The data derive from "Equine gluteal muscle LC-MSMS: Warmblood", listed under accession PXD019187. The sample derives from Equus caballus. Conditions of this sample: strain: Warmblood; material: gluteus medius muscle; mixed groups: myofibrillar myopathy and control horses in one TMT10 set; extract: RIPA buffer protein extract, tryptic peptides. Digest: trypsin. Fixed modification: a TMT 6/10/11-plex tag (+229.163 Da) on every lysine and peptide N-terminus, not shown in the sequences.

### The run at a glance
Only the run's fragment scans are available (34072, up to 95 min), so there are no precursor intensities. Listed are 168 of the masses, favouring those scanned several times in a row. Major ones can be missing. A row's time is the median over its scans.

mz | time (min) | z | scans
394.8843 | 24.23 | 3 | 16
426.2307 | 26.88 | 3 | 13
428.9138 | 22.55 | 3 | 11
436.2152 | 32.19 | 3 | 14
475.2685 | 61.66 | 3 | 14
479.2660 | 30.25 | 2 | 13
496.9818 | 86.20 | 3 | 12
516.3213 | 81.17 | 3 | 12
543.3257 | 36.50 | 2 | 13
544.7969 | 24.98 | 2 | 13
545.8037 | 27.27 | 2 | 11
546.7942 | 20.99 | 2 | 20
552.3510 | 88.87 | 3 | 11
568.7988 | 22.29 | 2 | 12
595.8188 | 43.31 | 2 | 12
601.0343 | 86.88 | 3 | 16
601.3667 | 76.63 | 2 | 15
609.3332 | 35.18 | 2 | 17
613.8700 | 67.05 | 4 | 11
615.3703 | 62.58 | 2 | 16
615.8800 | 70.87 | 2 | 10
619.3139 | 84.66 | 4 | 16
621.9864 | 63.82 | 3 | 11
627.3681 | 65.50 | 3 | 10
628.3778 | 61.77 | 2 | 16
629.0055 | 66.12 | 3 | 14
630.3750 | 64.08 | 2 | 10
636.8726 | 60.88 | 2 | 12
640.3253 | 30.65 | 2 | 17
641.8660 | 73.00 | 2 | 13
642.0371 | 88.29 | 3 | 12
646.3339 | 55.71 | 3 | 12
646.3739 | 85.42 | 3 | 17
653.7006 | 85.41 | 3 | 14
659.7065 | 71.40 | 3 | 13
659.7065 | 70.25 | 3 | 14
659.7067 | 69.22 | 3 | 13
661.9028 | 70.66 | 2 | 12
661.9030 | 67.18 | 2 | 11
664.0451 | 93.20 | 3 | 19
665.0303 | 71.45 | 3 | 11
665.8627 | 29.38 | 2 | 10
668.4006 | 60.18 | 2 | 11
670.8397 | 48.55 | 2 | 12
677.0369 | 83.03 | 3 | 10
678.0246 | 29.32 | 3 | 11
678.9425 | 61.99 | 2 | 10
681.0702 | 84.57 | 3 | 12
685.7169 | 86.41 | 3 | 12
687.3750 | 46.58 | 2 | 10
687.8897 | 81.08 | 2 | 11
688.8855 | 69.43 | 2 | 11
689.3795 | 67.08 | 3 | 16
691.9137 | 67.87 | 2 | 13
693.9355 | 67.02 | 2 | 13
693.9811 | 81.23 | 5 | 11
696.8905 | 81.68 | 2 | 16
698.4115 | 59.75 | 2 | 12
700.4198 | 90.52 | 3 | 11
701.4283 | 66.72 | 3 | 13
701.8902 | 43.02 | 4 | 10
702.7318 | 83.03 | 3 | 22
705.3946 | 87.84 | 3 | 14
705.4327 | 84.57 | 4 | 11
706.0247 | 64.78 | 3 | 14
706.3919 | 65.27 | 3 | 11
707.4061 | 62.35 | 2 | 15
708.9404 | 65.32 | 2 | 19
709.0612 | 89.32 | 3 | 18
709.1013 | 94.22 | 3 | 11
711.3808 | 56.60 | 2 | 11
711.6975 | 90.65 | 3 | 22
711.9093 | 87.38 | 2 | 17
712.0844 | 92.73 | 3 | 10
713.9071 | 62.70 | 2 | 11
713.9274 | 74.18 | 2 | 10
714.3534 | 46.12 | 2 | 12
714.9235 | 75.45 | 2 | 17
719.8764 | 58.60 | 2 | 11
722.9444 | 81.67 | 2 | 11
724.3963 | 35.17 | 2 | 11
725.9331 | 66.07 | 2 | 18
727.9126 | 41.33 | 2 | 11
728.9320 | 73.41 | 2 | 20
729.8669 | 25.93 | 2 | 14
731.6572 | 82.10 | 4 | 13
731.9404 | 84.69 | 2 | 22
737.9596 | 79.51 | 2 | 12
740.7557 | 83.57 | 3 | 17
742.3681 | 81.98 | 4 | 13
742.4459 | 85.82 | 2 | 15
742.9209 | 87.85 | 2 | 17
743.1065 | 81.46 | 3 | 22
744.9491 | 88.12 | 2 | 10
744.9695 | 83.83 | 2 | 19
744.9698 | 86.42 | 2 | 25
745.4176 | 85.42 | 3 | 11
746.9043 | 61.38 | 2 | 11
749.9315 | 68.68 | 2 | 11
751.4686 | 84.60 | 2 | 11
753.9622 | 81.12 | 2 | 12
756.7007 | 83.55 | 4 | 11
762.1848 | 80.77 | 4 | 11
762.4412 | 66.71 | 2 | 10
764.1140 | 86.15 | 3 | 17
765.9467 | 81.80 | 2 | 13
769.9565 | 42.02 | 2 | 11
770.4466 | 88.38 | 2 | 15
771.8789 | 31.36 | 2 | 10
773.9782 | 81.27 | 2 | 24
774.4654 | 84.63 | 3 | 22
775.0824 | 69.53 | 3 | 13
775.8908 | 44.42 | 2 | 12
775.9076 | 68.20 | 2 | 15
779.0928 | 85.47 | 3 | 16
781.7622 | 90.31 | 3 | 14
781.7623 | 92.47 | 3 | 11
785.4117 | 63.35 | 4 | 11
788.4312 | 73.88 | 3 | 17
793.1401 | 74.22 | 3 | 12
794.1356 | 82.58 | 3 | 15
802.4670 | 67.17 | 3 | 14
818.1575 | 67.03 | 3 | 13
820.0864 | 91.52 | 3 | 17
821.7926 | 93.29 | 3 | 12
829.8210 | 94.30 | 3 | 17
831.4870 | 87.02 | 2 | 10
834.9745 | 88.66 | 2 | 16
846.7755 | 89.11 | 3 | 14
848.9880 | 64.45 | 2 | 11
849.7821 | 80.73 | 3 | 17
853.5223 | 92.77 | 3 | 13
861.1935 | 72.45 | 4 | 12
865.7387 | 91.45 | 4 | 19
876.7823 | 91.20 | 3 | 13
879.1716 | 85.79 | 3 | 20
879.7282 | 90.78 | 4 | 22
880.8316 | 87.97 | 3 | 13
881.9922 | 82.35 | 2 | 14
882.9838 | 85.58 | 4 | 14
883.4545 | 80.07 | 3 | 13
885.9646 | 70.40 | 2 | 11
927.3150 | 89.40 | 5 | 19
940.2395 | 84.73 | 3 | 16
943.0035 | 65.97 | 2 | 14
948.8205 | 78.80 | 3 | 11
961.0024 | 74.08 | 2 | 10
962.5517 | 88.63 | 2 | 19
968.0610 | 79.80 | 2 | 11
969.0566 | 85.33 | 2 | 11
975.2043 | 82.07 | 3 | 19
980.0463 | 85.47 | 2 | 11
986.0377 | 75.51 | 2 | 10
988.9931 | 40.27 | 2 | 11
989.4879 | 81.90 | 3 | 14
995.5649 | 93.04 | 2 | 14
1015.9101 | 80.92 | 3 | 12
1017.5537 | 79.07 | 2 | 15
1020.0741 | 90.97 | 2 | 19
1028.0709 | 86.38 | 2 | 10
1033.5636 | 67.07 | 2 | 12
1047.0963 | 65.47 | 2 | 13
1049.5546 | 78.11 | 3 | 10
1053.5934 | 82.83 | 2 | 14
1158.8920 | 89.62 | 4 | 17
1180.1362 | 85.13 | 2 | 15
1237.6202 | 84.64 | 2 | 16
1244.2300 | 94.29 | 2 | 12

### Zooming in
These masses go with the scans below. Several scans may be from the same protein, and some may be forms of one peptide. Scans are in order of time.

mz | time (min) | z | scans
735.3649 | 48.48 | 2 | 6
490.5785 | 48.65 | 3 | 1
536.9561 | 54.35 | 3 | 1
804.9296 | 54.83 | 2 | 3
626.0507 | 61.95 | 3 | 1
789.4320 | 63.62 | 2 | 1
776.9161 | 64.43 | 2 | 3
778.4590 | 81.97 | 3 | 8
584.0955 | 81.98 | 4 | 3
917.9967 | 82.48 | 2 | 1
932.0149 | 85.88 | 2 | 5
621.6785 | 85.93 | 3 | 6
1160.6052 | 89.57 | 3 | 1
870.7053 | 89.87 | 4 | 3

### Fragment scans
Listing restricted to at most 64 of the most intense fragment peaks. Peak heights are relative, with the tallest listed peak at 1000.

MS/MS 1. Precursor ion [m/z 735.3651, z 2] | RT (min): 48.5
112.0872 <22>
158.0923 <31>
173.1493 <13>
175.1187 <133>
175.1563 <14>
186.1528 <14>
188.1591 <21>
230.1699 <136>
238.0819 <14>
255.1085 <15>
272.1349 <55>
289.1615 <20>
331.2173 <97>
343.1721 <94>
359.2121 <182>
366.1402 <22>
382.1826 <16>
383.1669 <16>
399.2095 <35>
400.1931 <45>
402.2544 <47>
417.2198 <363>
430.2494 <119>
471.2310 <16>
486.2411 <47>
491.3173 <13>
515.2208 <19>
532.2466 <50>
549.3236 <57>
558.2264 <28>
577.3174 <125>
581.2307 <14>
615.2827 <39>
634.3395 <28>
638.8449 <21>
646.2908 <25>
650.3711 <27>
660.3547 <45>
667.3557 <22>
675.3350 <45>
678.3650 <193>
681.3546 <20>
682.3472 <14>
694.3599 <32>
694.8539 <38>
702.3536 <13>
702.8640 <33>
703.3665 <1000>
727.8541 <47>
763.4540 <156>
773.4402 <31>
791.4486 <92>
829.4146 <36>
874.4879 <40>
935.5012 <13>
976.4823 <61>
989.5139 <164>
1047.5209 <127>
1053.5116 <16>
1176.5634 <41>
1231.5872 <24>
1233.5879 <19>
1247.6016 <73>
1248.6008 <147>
Interpreted peaks:
175.1187,y1+
289.1615,y2+
417.2198,y3+
532.2466,y4+
359.2121,b1+
430.2494,b2+
577.3174,b3+
678.3650,b4+
791.4486,b5+
1053.5116,b7+
158.0923,y1-NH3+
272.1349,y2-NH3+
399.2095,y3-H2O+
400.1931,y3-NH3+
515.2208,y4-NH3+
615.2827,y5-CH4SO+
829.4146,y7-CH4SO+
976.4823,y8-CH4SO+
1047.5209,y9-CH4SO+
660.3547,b4-H2O+
773.4402,b5-H2O+
874.4879,b6-CH4SO+
989.5139,b7-CH4SO+
331.2173,a1+
402.2544,a2+
549.3236,a3+
650.3711,a4+
763.4540,a5+
703.3665,precursor-CH4SO++
112.0872,imm. R-NH3
230.1699,tag ion
Peptide: EAFTIM[Oxidation]DQNR (0.99)

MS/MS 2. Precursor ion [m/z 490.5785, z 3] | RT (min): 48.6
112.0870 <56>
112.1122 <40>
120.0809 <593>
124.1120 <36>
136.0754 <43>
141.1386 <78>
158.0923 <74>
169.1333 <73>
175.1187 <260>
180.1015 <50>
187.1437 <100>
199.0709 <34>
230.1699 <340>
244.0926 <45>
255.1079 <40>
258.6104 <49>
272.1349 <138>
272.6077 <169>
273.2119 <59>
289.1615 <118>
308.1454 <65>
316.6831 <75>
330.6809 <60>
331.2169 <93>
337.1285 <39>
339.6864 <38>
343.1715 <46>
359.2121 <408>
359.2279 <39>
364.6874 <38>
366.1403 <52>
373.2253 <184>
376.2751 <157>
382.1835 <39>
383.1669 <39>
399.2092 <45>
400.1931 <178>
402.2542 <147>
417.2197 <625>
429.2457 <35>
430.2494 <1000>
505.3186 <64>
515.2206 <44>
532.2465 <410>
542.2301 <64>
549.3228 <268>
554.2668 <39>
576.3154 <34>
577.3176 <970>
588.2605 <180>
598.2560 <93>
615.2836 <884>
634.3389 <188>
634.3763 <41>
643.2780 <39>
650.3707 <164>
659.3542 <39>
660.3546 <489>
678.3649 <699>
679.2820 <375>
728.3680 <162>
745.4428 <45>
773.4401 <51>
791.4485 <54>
The same neutral mass as scan 1, in a different charge state and at about the same time. The peaks in common include that scan's b2+, b3+, b4+, b5+, y1+, y2+, y3+ and y4+.
Interpreted peaks:
175.1187,y1+
289.1615,y2+
417.2197,y3+
532.2465,y4+
679.2820,y5+
359.2121,b1+
430.2494,b2+
577.3176,b3+
678.3649,b4+
791.4485,b5+
158.0923,y1-NH3+
272.1349,y2-NH3+
399.2092,y3-H2O+
400.1931,y3-NH3+
515.2206,y4-NH3+
615.2836,y5-CH4SO+
728.3680,y6-CH4SO+
660.3546,b4-H2O+
773.4401,b5-H2O+
331.2169,a1+
402.2542,a2+
549.3228,a3+
650.3707,a4+
244.0926,DQ internal
112.0870,imm. R-NH3
120.0809,imm. F
230.1699,tag ion
Peptide: EAFTIM[Oxidation]DQNR (0.99)

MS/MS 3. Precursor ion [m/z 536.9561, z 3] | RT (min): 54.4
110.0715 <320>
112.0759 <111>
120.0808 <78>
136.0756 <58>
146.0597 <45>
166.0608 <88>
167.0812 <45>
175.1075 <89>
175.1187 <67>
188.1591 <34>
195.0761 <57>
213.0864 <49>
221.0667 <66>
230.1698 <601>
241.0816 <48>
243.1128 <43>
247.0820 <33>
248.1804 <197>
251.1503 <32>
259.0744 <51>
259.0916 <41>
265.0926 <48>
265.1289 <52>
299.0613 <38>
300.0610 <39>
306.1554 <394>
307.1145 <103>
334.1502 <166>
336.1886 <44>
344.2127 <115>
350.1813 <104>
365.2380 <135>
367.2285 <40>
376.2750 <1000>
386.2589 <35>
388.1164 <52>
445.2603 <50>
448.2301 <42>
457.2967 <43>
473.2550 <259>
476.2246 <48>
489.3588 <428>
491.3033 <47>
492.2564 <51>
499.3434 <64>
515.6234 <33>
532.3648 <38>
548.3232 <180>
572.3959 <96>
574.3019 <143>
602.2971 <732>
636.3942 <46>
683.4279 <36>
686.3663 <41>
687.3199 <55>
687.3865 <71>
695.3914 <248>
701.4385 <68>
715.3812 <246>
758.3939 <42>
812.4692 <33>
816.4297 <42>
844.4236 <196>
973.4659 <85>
Interpreted peaks:
376.2750,y1+
489.3588,y2+
636.3942,y3+
344.2127,b1+
473.2550,b2+
602.2971,b3+
715.3812,b4+
844.4236,b5+
973.4659,b6+
572.3959,y3-CH4SO+
701.4385,y4-CH4SO+
445.2603,a2+
574.3019,a3+
687.3865,a4+
816.4297,a5+
515.6234,precursor-CH4SO+++
241.0816,EE-H2O internal
259.0916,EE internal
230.1698,tag ion
Peptide: NEEIEEM[Oxidation]LK (0.99)

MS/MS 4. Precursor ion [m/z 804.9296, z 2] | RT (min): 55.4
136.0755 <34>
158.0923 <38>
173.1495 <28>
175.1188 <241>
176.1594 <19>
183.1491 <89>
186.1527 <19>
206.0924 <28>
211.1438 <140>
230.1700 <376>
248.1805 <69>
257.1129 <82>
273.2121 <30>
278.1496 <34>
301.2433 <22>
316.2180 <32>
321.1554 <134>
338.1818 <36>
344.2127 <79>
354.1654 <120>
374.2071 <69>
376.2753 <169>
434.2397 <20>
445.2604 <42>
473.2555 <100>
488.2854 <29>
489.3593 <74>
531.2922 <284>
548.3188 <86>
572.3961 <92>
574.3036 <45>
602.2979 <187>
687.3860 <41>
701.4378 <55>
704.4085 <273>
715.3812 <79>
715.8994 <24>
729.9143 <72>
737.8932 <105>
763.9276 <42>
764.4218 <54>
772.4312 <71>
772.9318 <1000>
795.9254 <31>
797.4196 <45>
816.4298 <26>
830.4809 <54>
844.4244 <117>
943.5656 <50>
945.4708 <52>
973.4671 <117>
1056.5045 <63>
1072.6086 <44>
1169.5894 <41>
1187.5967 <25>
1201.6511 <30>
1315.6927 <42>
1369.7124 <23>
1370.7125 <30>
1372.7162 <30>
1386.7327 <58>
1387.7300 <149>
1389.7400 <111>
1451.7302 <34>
The same neutral mass as scan 3, in a different charge state. Recurring here: scan 3's b1+, b2+, b3+, b4+, b5+, b6+, y1+ and y2+.
Interpreted peaks:
376.2753,y1+
489.3593,y2+
344.2127,b1+
473.2555,b2+
602.2979,b3+
715.3812,b4+
844.4244,b5+
973.4671,b6+
572.3961,y3-CH4SO+
701.4378,y4-CH4SO+
830.4809,y5-CH4SO+
943.5656,y6-CH4SO+
1072.6086,y7-CH4SO+
1201.6511,y8-CH4SO+
1056.5045,b7-CH4SO+
1169.5894,b8-CH4SO+
316.2180,a1+
445.2604,a2+
574.3036,a3+
687.3860,a4+
816.4298,a5+
945.4708,a6+
772.9318,precursor-CH4SO++
795.9254,precursor-H2O++
230.1700,tag ion
Peptide: NEEIEEM[Oxidation]LK (0.99)

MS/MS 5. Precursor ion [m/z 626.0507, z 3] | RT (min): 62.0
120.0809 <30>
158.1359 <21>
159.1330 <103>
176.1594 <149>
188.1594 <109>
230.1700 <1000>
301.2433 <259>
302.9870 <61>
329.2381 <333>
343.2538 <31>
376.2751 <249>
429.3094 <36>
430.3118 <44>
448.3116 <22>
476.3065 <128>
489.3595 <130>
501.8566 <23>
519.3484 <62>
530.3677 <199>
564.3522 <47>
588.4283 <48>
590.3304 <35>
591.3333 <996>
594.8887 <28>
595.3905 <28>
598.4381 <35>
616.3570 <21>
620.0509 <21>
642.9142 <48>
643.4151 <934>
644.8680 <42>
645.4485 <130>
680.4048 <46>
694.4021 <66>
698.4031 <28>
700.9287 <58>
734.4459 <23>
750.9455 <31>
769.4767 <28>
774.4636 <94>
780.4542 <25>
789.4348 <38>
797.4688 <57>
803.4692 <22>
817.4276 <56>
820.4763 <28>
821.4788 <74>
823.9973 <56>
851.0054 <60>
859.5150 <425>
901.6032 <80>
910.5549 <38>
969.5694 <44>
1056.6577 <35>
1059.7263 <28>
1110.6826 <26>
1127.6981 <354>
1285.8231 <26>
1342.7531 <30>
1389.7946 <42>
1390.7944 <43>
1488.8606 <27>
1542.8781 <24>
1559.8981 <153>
Interpreted peaks:
376.2751,y1+
489.3595,y2+
588.4283,y3+
645.4485,y4+
501.8566,y5++
1059.7263,y6+
530.3677,y6++
594.8887,y7++
1285.8231,y8+
643.4151,y8++
700.9287,y9++
774.4636,y10++
329.2381,b1+
476.3065,b2+
591.3333,b3+
817.4276,b5+
616.3570,b7++
644.8680,b8++
694.4021,b9++
750.9455,b10++
301.2433,a1+
448.3116,a2+
789.4348,a5+
620.0509,precursor-H2O+++
698.4031,PEGKG internal
797.4688,PEGKGV internal
120.0809,imm. F
230.1700,tag ion
595.3905,y7++ 13C
Peptide: VFDPEGKGVLK (0.99)

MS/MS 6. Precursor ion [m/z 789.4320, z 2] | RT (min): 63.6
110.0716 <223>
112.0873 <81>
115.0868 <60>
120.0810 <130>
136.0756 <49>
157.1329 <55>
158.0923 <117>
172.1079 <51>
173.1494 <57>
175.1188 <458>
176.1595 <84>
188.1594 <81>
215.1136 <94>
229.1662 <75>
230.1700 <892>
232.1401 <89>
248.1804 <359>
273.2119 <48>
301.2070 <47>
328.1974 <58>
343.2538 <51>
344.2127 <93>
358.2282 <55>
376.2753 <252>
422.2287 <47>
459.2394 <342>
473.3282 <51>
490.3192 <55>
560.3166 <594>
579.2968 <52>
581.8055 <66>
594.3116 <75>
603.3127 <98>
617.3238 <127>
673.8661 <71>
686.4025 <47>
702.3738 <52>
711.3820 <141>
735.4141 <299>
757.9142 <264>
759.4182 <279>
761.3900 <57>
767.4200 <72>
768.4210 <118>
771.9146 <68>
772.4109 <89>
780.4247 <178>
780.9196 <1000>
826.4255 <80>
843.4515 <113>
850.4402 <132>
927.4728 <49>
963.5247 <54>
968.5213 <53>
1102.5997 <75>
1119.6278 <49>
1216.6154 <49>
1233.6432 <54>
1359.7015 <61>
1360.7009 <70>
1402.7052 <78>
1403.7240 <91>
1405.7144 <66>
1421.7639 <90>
Interpreted peaks:
175.1188,y1+
232.1401,y2+
735.4141,y7+
850.4402,y8+
1119.6278,y10+
560.3166,y10++
344.2127,b1+
459.2394,b2+
843.4515,b5+
581.8055,b8++
1233.6432,b9+
617.3238,b9++
673.8661,b10++
702.3738,b11++
158.0923,y1-NH3+
215.1136,y2-NH3+
328.1974,y3-NH3+
1102.5997,y10-NH3+
826.4255,b5-NH3+
927.4728,b6-NH3+
1216.6154,b9-NH3+
780.4247,precursor-H2O++
780.9196,precursor-NH3++
112.0873,imm. R-NH3
120.0810,imm. F
230.1700,tag ion
Peptide: NDLRDTFAALGR (0.99)

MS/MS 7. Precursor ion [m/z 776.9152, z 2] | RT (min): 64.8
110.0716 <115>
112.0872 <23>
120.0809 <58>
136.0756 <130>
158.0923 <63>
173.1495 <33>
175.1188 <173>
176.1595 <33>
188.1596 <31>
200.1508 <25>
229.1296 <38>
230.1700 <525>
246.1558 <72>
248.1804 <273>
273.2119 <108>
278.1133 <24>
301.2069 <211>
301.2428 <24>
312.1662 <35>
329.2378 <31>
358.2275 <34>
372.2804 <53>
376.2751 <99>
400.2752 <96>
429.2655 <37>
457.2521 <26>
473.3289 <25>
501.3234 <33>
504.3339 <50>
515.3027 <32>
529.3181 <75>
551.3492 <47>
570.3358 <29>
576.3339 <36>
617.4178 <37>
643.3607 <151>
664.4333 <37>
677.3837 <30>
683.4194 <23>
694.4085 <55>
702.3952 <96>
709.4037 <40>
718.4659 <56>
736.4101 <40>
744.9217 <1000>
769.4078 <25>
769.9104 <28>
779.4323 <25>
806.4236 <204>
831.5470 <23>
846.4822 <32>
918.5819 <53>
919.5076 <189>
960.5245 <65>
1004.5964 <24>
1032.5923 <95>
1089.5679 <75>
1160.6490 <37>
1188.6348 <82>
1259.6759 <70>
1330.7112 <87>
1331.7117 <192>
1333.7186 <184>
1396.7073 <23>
Interpreted peaks:
175.1188,y1+
246.1558,y2+
301.2069,b1+
400.2752,b2+
529.3181,b3+
643.3607,b4+
806.4236,b5+
919.5076,b6+
1032.5923,b7+
1160.6490,b8+
158.0923,y1-NH3+
229.1296,y2-NH3+
457.2521,y4-CH4SO+
570.3358,y5-CH4SO+
683.4194,y6-CH4SO+
846.4822,y7-CH4SO+
960.5245,y8-CH4SO+
1089.5679,y9-CH4SO+
1188.6348,y10-CH4SO+
273.2119,a1+
372.2804,a2+
501.3234,a3+
1004.5964,a7+
744.9217,precursor-CH4SO++
112.0872,imm. R-NH3
136.0756,imm. Y
230.1700,tag ion
Peptide: AVENYLIQM[Oxidation]AR (0.99)

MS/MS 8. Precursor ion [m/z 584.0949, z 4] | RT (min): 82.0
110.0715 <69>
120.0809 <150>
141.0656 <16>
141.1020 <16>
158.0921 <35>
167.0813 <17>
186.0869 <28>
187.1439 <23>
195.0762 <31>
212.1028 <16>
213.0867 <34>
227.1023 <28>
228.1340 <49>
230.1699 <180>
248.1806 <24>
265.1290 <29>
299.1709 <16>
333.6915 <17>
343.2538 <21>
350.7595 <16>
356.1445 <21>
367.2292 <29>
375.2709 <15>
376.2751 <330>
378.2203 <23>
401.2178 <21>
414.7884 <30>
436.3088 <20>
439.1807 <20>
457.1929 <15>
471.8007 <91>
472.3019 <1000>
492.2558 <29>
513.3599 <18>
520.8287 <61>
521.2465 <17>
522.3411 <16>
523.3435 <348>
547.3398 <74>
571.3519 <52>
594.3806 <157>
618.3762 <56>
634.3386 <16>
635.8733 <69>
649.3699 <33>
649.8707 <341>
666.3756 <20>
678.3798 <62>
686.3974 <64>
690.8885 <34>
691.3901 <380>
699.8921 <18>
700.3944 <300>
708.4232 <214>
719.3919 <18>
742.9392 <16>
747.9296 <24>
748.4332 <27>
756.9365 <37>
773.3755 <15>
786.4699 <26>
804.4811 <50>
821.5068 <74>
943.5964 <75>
Interpreted peaks:
376.2751,y1+
523.3435,y2+
594.3806,y3+
708.4232,y4+
821.5068,y5+
343.2538,b1+
350.7595,b2++
414.7884,b4++
943.5964,b5+
472.3019,b5++
520.8287,b6++
649.8707,b8++
700.3944,b9++
756.9365,b10++
691.3901,y4-NH3+
804.4811,y5-NH3+
747.9296,b10-H2O++
158.0921,NA-CO internal
186.0869,NA internal
213.0867,DP internal
227.1023,PE internal
228.1340,LN internal
299.1709,LNA internal
356.1445,PEE internal
457.1929,PEET internal
120.0809,imm. F
230.1699,tag ion
748.4332,b10-H2O++ 13C
Peptide: LKGADPEETILNAFK (0.99)

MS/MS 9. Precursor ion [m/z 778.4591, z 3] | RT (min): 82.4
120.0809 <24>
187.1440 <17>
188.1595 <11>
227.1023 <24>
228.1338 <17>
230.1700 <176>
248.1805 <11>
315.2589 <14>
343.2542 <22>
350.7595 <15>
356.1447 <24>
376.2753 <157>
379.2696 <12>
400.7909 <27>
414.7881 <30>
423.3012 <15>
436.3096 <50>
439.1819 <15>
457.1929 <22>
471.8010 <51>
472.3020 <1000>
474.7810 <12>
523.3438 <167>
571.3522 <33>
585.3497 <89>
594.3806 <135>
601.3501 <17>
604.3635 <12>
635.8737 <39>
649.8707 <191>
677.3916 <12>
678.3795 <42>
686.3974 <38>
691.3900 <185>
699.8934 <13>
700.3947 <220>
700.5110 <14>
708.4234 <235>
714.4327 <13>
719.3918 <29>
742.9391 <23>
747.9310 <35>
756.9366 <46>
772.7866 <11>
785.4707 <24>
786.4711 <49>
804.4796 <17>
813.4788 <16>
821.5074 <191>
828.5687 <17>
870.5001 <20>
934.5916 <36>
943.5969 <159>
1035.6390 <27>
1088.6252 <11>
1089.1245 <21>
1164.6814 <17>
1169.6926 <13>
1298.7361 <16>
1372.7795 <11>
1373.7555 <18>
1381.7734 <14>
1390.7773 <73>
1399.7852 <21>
The same neutral mass as scan 8, in a different charge state and at about the same time. Shared peaks include that scan's b8++, b9++, b10++, y1+, y2+, y3+, y4+ and y5+.
Interpreted peaks:
376.2753,y1+
523.3438,y2+
594.3806,y3+
708.4234,y4+
821.5074,y5+
934.5916,y6+
1035.6390,y7+
1164.6814,y8+
1390.7773,y10+
343.2542,b1+
700.5110,b2+
350.7595,b2++
379.2696,b3++
828.5687,b4+
414.7881,b4++
943.5969,b5+
472.3020,b5++
1169.6926,b7+
585.3497,b7++
1298.7361,b8+
649.8707,b8++
1399.7852,b9+
700.3947,b9++
756.9366,b10++
813.4788,b11++
870.5001,b12++
691.3900,y4-NH3+
804.4796,y5-NH3+
1373.7555,y10-NH3+
1381.7734,b9-H2O+
747.9310,b10-H2O++
315.2589,a1+
772.7866,precursor-NH3+++
227.1023,PE internal
228.1338,LN internal
356.1447,PEE internal
457.1929,PEET internal
601.3501,KGAD internal
120.0809,imm. F
230.1700,tag ion
Peptide: LKGADPEETILNAFK (0.99)

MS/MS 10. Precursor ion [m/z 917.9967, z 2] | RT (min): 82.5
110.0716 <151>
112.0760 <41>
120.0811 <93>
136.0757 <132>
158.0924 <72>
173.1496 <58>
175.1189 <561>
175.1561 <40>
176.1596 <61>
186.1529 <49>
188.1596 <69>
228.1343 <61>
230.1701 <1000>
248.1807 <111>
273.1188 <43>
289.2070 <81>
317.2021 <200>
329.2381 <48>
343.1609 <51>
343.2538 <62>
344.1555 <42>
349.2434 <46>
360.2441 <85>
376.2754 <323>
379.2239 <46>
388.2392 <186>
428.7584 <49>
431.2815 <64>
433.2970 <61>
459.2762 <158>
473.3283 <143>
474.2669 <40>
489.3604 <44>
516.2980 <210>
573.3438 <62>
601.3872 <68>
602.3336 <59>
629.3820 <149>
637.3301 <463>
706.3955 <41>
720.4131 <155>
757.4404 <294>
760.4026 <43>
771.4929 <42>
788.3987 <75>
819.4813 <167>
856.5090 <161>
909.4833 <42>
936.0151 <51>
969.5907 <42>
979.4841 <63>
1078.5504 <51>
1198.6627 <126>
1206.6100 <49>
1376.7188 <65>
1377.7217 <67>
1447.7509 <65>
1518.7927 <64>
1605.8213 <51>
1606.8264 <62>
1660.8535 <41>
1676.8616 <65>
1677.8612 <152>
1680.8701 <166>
Interpreted peaks:
175.1189,y1+
474.2669,y4+
637.3301,y5+
979.4841,y8+
1078.5504,y9+
1206.6100,y10+
1376.7188,y12+
1447.7509,y13+
1518.7927,y14+
317.2021,b1+
388.2392,b2+
459.2762,b3+
516.2980,b4+
629.3820,b5+
757.4404,b6+
856.5090,b7+
969.5907,b8+
1198.6627,b10+
158.0924,y1-NH3+
273.1188,y2-NH3+
344.1555,y3-NH3+
289.2070,a1+
360.2441,a2+
431.2815,a3+
601.3872,a5+
909.4833,precursor-NH3++
228.1343,QV internal
343.1609,LND internal
136.0757,imm. Y
230.1701,tag ion
1377.7217,y12+ 13C
Peptide: SAAGLQVLNDYLADR (0.99)

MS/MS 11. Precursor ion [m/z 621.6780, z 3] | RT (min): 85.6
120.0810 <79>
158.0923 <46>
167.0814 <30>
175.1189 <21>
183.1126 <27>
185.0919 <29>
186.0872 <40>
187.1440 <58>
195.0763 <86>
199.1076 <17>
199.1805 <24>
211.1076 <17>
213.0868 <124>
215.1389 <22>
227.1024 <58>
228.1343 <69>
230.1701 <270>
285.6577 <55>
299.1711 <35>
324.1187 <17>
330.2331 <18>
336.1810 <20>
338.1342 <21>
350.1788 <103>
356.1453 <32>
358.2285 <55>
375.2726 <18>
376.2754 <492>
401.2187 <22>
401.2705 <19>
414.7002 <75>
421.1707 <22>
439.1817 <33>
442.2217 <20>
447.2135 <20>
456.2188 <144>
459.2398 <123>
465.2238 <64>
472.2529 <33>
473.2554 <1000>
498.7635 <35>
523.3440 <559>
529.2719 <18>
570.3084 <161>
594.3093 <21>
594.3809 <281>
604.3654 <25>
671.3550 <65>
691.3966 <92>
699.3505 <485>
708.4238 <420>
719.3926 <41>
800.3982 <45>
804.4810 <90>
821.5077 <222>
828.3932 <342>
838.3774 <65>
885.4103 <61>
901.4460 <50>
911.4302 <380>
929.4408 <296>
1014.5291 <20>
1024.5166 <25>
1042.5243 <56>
Relative to scan 8, this peptide measures about 470.34 Da lighter. Recurring here: scan 8's y1+, y2+, y3+, y4+ and y5+. Moved by the same mass: that scan's b5+ to 473.2554 (b3+ here).
Interpreted peaks:
376.2754,y1+
523.3440,y2+
594.3809,y3+
708.4238,y4+
821.5077,y5+
358.2285,b2+
473.2554,b3+
570.3084,b4+
699.3505,b5+
828.3932,b6+
929.4408,b7+
1042.5243,b8+
691.3966,y4-NH3+
804.4810,y5-NH3+
911.4302,b7-H2O+
1024.5166,b8-H2O+
330.2331,a2+
671.3550,a5+
800.3982,a6+
901.4460,a7+
1014.5291,a8+
158.0923,NA-CO internal
185.0919,DP-CO internal
186.0872,NA internal
187.1440,TI-CO internal
199.1076,PE-CO internal
213.0868,DP internal
215.1389,TI internal
227.1024,PE internal
228.1343,LN internal
299.1711,LNA internal
338.1342,PEE-H2O internal
356.1453,PEE internal
120.0810,imm. F
230.1701,tag ion
Peptide: GADPEETILNAFK (0.99)

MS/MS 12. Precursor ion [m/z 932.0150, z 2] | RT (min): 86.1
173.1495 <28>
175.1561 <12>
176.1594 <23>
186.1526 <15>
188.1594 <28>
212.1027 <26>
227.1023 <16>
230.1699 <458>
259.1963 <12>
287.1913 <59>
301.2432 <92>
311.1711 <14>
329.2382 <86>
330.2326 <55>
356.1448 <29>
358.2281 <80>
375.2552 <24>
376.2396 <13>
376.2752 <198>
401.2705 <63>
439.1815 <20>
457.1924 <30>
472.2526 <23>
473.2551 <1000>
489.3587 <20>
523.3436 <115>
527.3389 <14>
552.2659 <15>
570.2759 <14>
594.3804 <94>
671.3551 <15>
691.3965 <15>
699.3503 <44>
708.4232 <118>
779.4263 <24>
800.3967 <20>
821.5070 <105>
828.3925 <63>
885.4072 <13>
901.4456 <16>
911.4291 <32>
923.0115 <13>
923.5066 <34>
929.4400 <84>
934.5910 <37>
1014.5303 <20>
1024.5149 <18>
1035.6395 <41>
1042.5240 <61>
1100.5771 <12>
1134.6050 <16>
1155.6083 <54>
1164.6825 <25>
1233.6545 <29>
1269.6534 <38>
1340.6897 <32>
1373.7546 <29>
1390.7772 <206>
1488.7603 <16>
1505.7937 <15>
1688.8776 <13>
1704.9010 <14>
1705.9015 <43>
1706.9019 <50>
Same neutral mass as scan 11, at another charge and at about the same time. Recurring here: that scan's b6+, b7+, b8+, y1+, y2+, y3+, y4+ and y5+.
Interpreted peaks:
376.2752,y1+
523.3436,y2+
594.3804,y3+
708.4232,y4+
821.5070,y5+
934.5910,y6+
1035.6395,y7+
1164.6825,y8+
1390.7772,y10+
1505.7937,y11+
287.1913,b1+
358.2281,b2+
473.2551,b3+
699.3503,b5+
828.3925,b6+
929.4400,b7+
1042.5240,b8+
1155.6083,b9+
1269.6534,b10+
1340.6897,b11+
691.3965,y4-NH3+
1373.7546,y10-NH3+
911.4291,b7-H2O+
1024.5149,b8-H2O+
259.1963,a1+
330.2326,a2+
671.3551,a5+
800.3967,a6+
901.4456,a7+
1014.5303,a8+
923.0115,precursor-H2O++
923.5066,precursor-NH3++
227.1023,PE internal
356.1448,PEE internal
457.1924,PEET internal
570.2759,PEETI internal
230.1699,tag ion
Peptide: GADPEETILNAFK (0.99)

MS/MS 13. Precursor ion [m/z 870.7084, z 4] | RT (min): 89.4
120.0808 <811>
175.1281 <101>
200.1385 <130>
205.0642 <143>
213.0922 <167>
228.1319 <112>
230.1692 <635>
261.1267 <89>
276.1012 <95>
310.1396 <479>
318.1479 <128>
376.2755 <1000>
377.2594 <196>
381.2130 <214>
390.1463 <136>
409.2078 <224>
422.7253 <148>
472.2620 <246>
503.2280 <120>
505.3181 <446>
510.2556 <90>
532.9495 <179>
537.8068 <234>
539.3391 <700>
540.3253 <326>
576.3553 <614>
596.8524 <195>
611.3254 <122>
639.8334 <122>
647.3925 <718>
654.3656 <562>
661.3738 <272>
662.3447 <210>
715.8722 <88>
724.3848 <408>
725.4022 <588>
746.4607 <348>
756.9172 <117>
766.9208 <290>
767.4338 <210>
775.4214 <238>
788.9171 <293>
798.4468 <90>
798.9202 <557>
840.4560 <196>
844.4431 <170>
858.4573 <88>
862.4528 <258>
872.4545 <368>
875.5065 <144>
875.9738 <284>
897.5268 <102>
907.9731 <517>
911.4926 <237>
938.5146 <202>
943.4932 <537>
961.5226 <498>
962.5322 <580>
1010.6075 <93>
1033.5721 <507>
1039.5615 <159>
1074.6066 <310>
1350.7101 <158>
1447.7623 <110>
Interpreted peaks:
376.2755,y1+
539.3391,y2+
654.3656,y3+
938.5146,y6+
1039.5615,y7+
1350.7101,y10+
1447.7623,y11+
724.3848,y11++
596.8524,b6++
661.3738,b7++
725.4022,b8++
798.9202,b9++
872.4545,b10++
907.9731,b11++
943.4932,b12++
715.8722,y11-NH3++
788.9171,y12-H2O++
200.1385,NL-CO internal
228.1319,NL internal
276.1012,QM[Oxidation] internal
310.1396,PPD internal
409.2078,PPDV internal
510.2556,PPDVT internal
120.0808,imm. F
230.1692,tag ion
Peptide: FSKEEIEQM[Oxidation]FAAFPPDVTGNLDYK (0.99)
Likely interfering peptide: M[Oxidation]GIDISVLM[Oxidation]GANIASEVAAEK (3+, m/z 870.47): y2+ 505.3181, y3+ 576.3553, y4+ 647.3925, y5+ 746.4607, b5+ 775.4214, b6+ 862.4528, y6+ 875.5065, b7+ 961.5226, y7+ 962.5322, y8+ 1033.5721, b8+ 1074.6066

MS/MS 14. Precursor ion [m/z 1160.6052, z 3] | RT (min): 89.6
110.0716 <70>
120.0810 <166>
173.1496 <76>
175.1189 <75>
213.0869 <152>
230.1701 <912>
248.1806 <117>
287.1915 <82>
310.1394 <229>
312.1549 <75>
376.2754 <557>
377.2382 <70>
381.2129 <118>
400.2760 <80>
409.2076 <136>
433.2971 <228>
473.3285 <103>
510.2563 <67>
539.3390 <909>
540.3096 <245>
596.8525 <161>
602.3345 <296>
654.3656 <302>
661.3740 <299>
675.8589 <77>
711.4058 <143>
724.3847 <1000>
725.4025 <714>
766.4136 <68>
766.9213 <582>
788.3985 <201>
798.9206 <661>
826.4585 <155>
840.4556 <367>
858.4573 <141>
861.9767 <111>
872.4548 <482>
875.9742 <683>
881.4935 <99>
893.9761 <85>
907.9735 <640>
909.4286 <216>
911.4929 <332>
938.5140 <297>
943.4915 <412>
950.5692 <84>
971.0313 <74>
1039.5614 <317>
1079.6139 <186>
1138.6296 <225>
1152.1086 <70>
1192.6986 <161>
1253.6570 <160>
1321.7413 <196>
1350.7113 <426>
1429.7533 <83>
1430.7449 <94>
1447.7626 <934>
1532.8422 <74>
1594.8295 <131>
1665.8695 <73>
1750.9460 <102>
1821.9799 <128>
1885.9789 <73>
The same neutral mass as scan 13, at another charge and at about the same time. Shared peaks include scan 13's y1+, y2+, y3+, y6+, y7+, y10+, y11+ and y11++.
Interpreted peaks:
376.2754,y1+
539.3390,y2+
654.3656,y3+
881.4935,y5+
938.5140,y6+
1039.5614,y7+
1138.6296,y8+
1253.6570,y9+
1350.7113,y10+
675.8589,y10++
1447.7626,y11+
724.3847,y11++
1594.8295,y12+
1665.8695,y13+
377.2382,b1+
950.5692,b4+
1079.6139,b5+
540.3096,b5++
1192.6986,b6+
596.8525,b6++
1321.7413,b7+
661.3740,b7++
725.4025,b8++
798.9206,b9++
872.4548,b10++
907.9735,b11++
1885.9789,b12+
943.4915,b12++
1429.7533,y11-H2O+
1430.7449,y11-NH3+
1532.8422,b9-CH4SO+
1750.9460,b11-CH4SO+
1821.9799,b12-CH4SO+
213.0869,PD internal
310.1394,PPD internal
312.1549,PDV internal
409.2076,PPDV internal
510.2563,PPDVT internal
120.0810,imm. F
230.1701,tag ion
Peptide: FSKEEIEQM[Oxidation]FAAFPPDVTGNLDYK (0.99)

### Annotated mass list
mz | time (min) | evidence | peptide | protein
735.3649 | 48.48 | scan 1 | EAFTIM[Oxidation]DQNR | MYL2
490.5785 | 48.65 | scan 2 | EAFTIM[Oxidation]DQNR | MYL2
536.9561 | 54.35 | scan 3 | NEEIEEM[Oxidation]LK | MYL2
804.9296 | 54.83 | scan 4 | NEEIEEM[Oxidation]LK | MYL2
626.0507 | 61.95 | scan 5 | VFDPEGKGVLK | MYL2
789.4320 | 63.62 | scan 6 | NDLRDTFAALGR | MYL2
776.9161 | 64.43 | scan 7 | AVENYLIQM[Oxidation]AR | PDCD5
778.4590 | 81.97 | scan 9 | LKGADPEETILNAFK | MYL2
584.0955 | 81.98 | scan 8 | LKGADPEETILNAFK | MYL2
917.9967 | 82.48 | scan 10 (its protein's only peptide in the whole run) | SAAGLQVLNDYLADR | EEF1B2 (rests on one peptide)
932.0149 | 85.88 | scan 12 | GADPEETILNAFK | MYL2
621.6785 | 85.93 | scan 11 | GADPEETILNAFK | MYL2
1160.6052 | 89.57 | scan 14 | FSKEEIEQM[Oxidation]FAAFPPDVTGNLDYK | MYL2
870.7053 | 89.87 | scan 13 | FSKEEIEQM[Oxidation]FAAFPPDVTGNLDYK | MYL2

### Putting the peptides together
- Scans 1, 2, 3, 4, 5, 6, 8, 9, 11, 12, 13 and 14: 7 peptides of Myosin light chain 2 (MYL2, F6TL29). These scans cover residues 12-21, 28-39, 44-52, 71-96 and 111-134 of its 147 residues.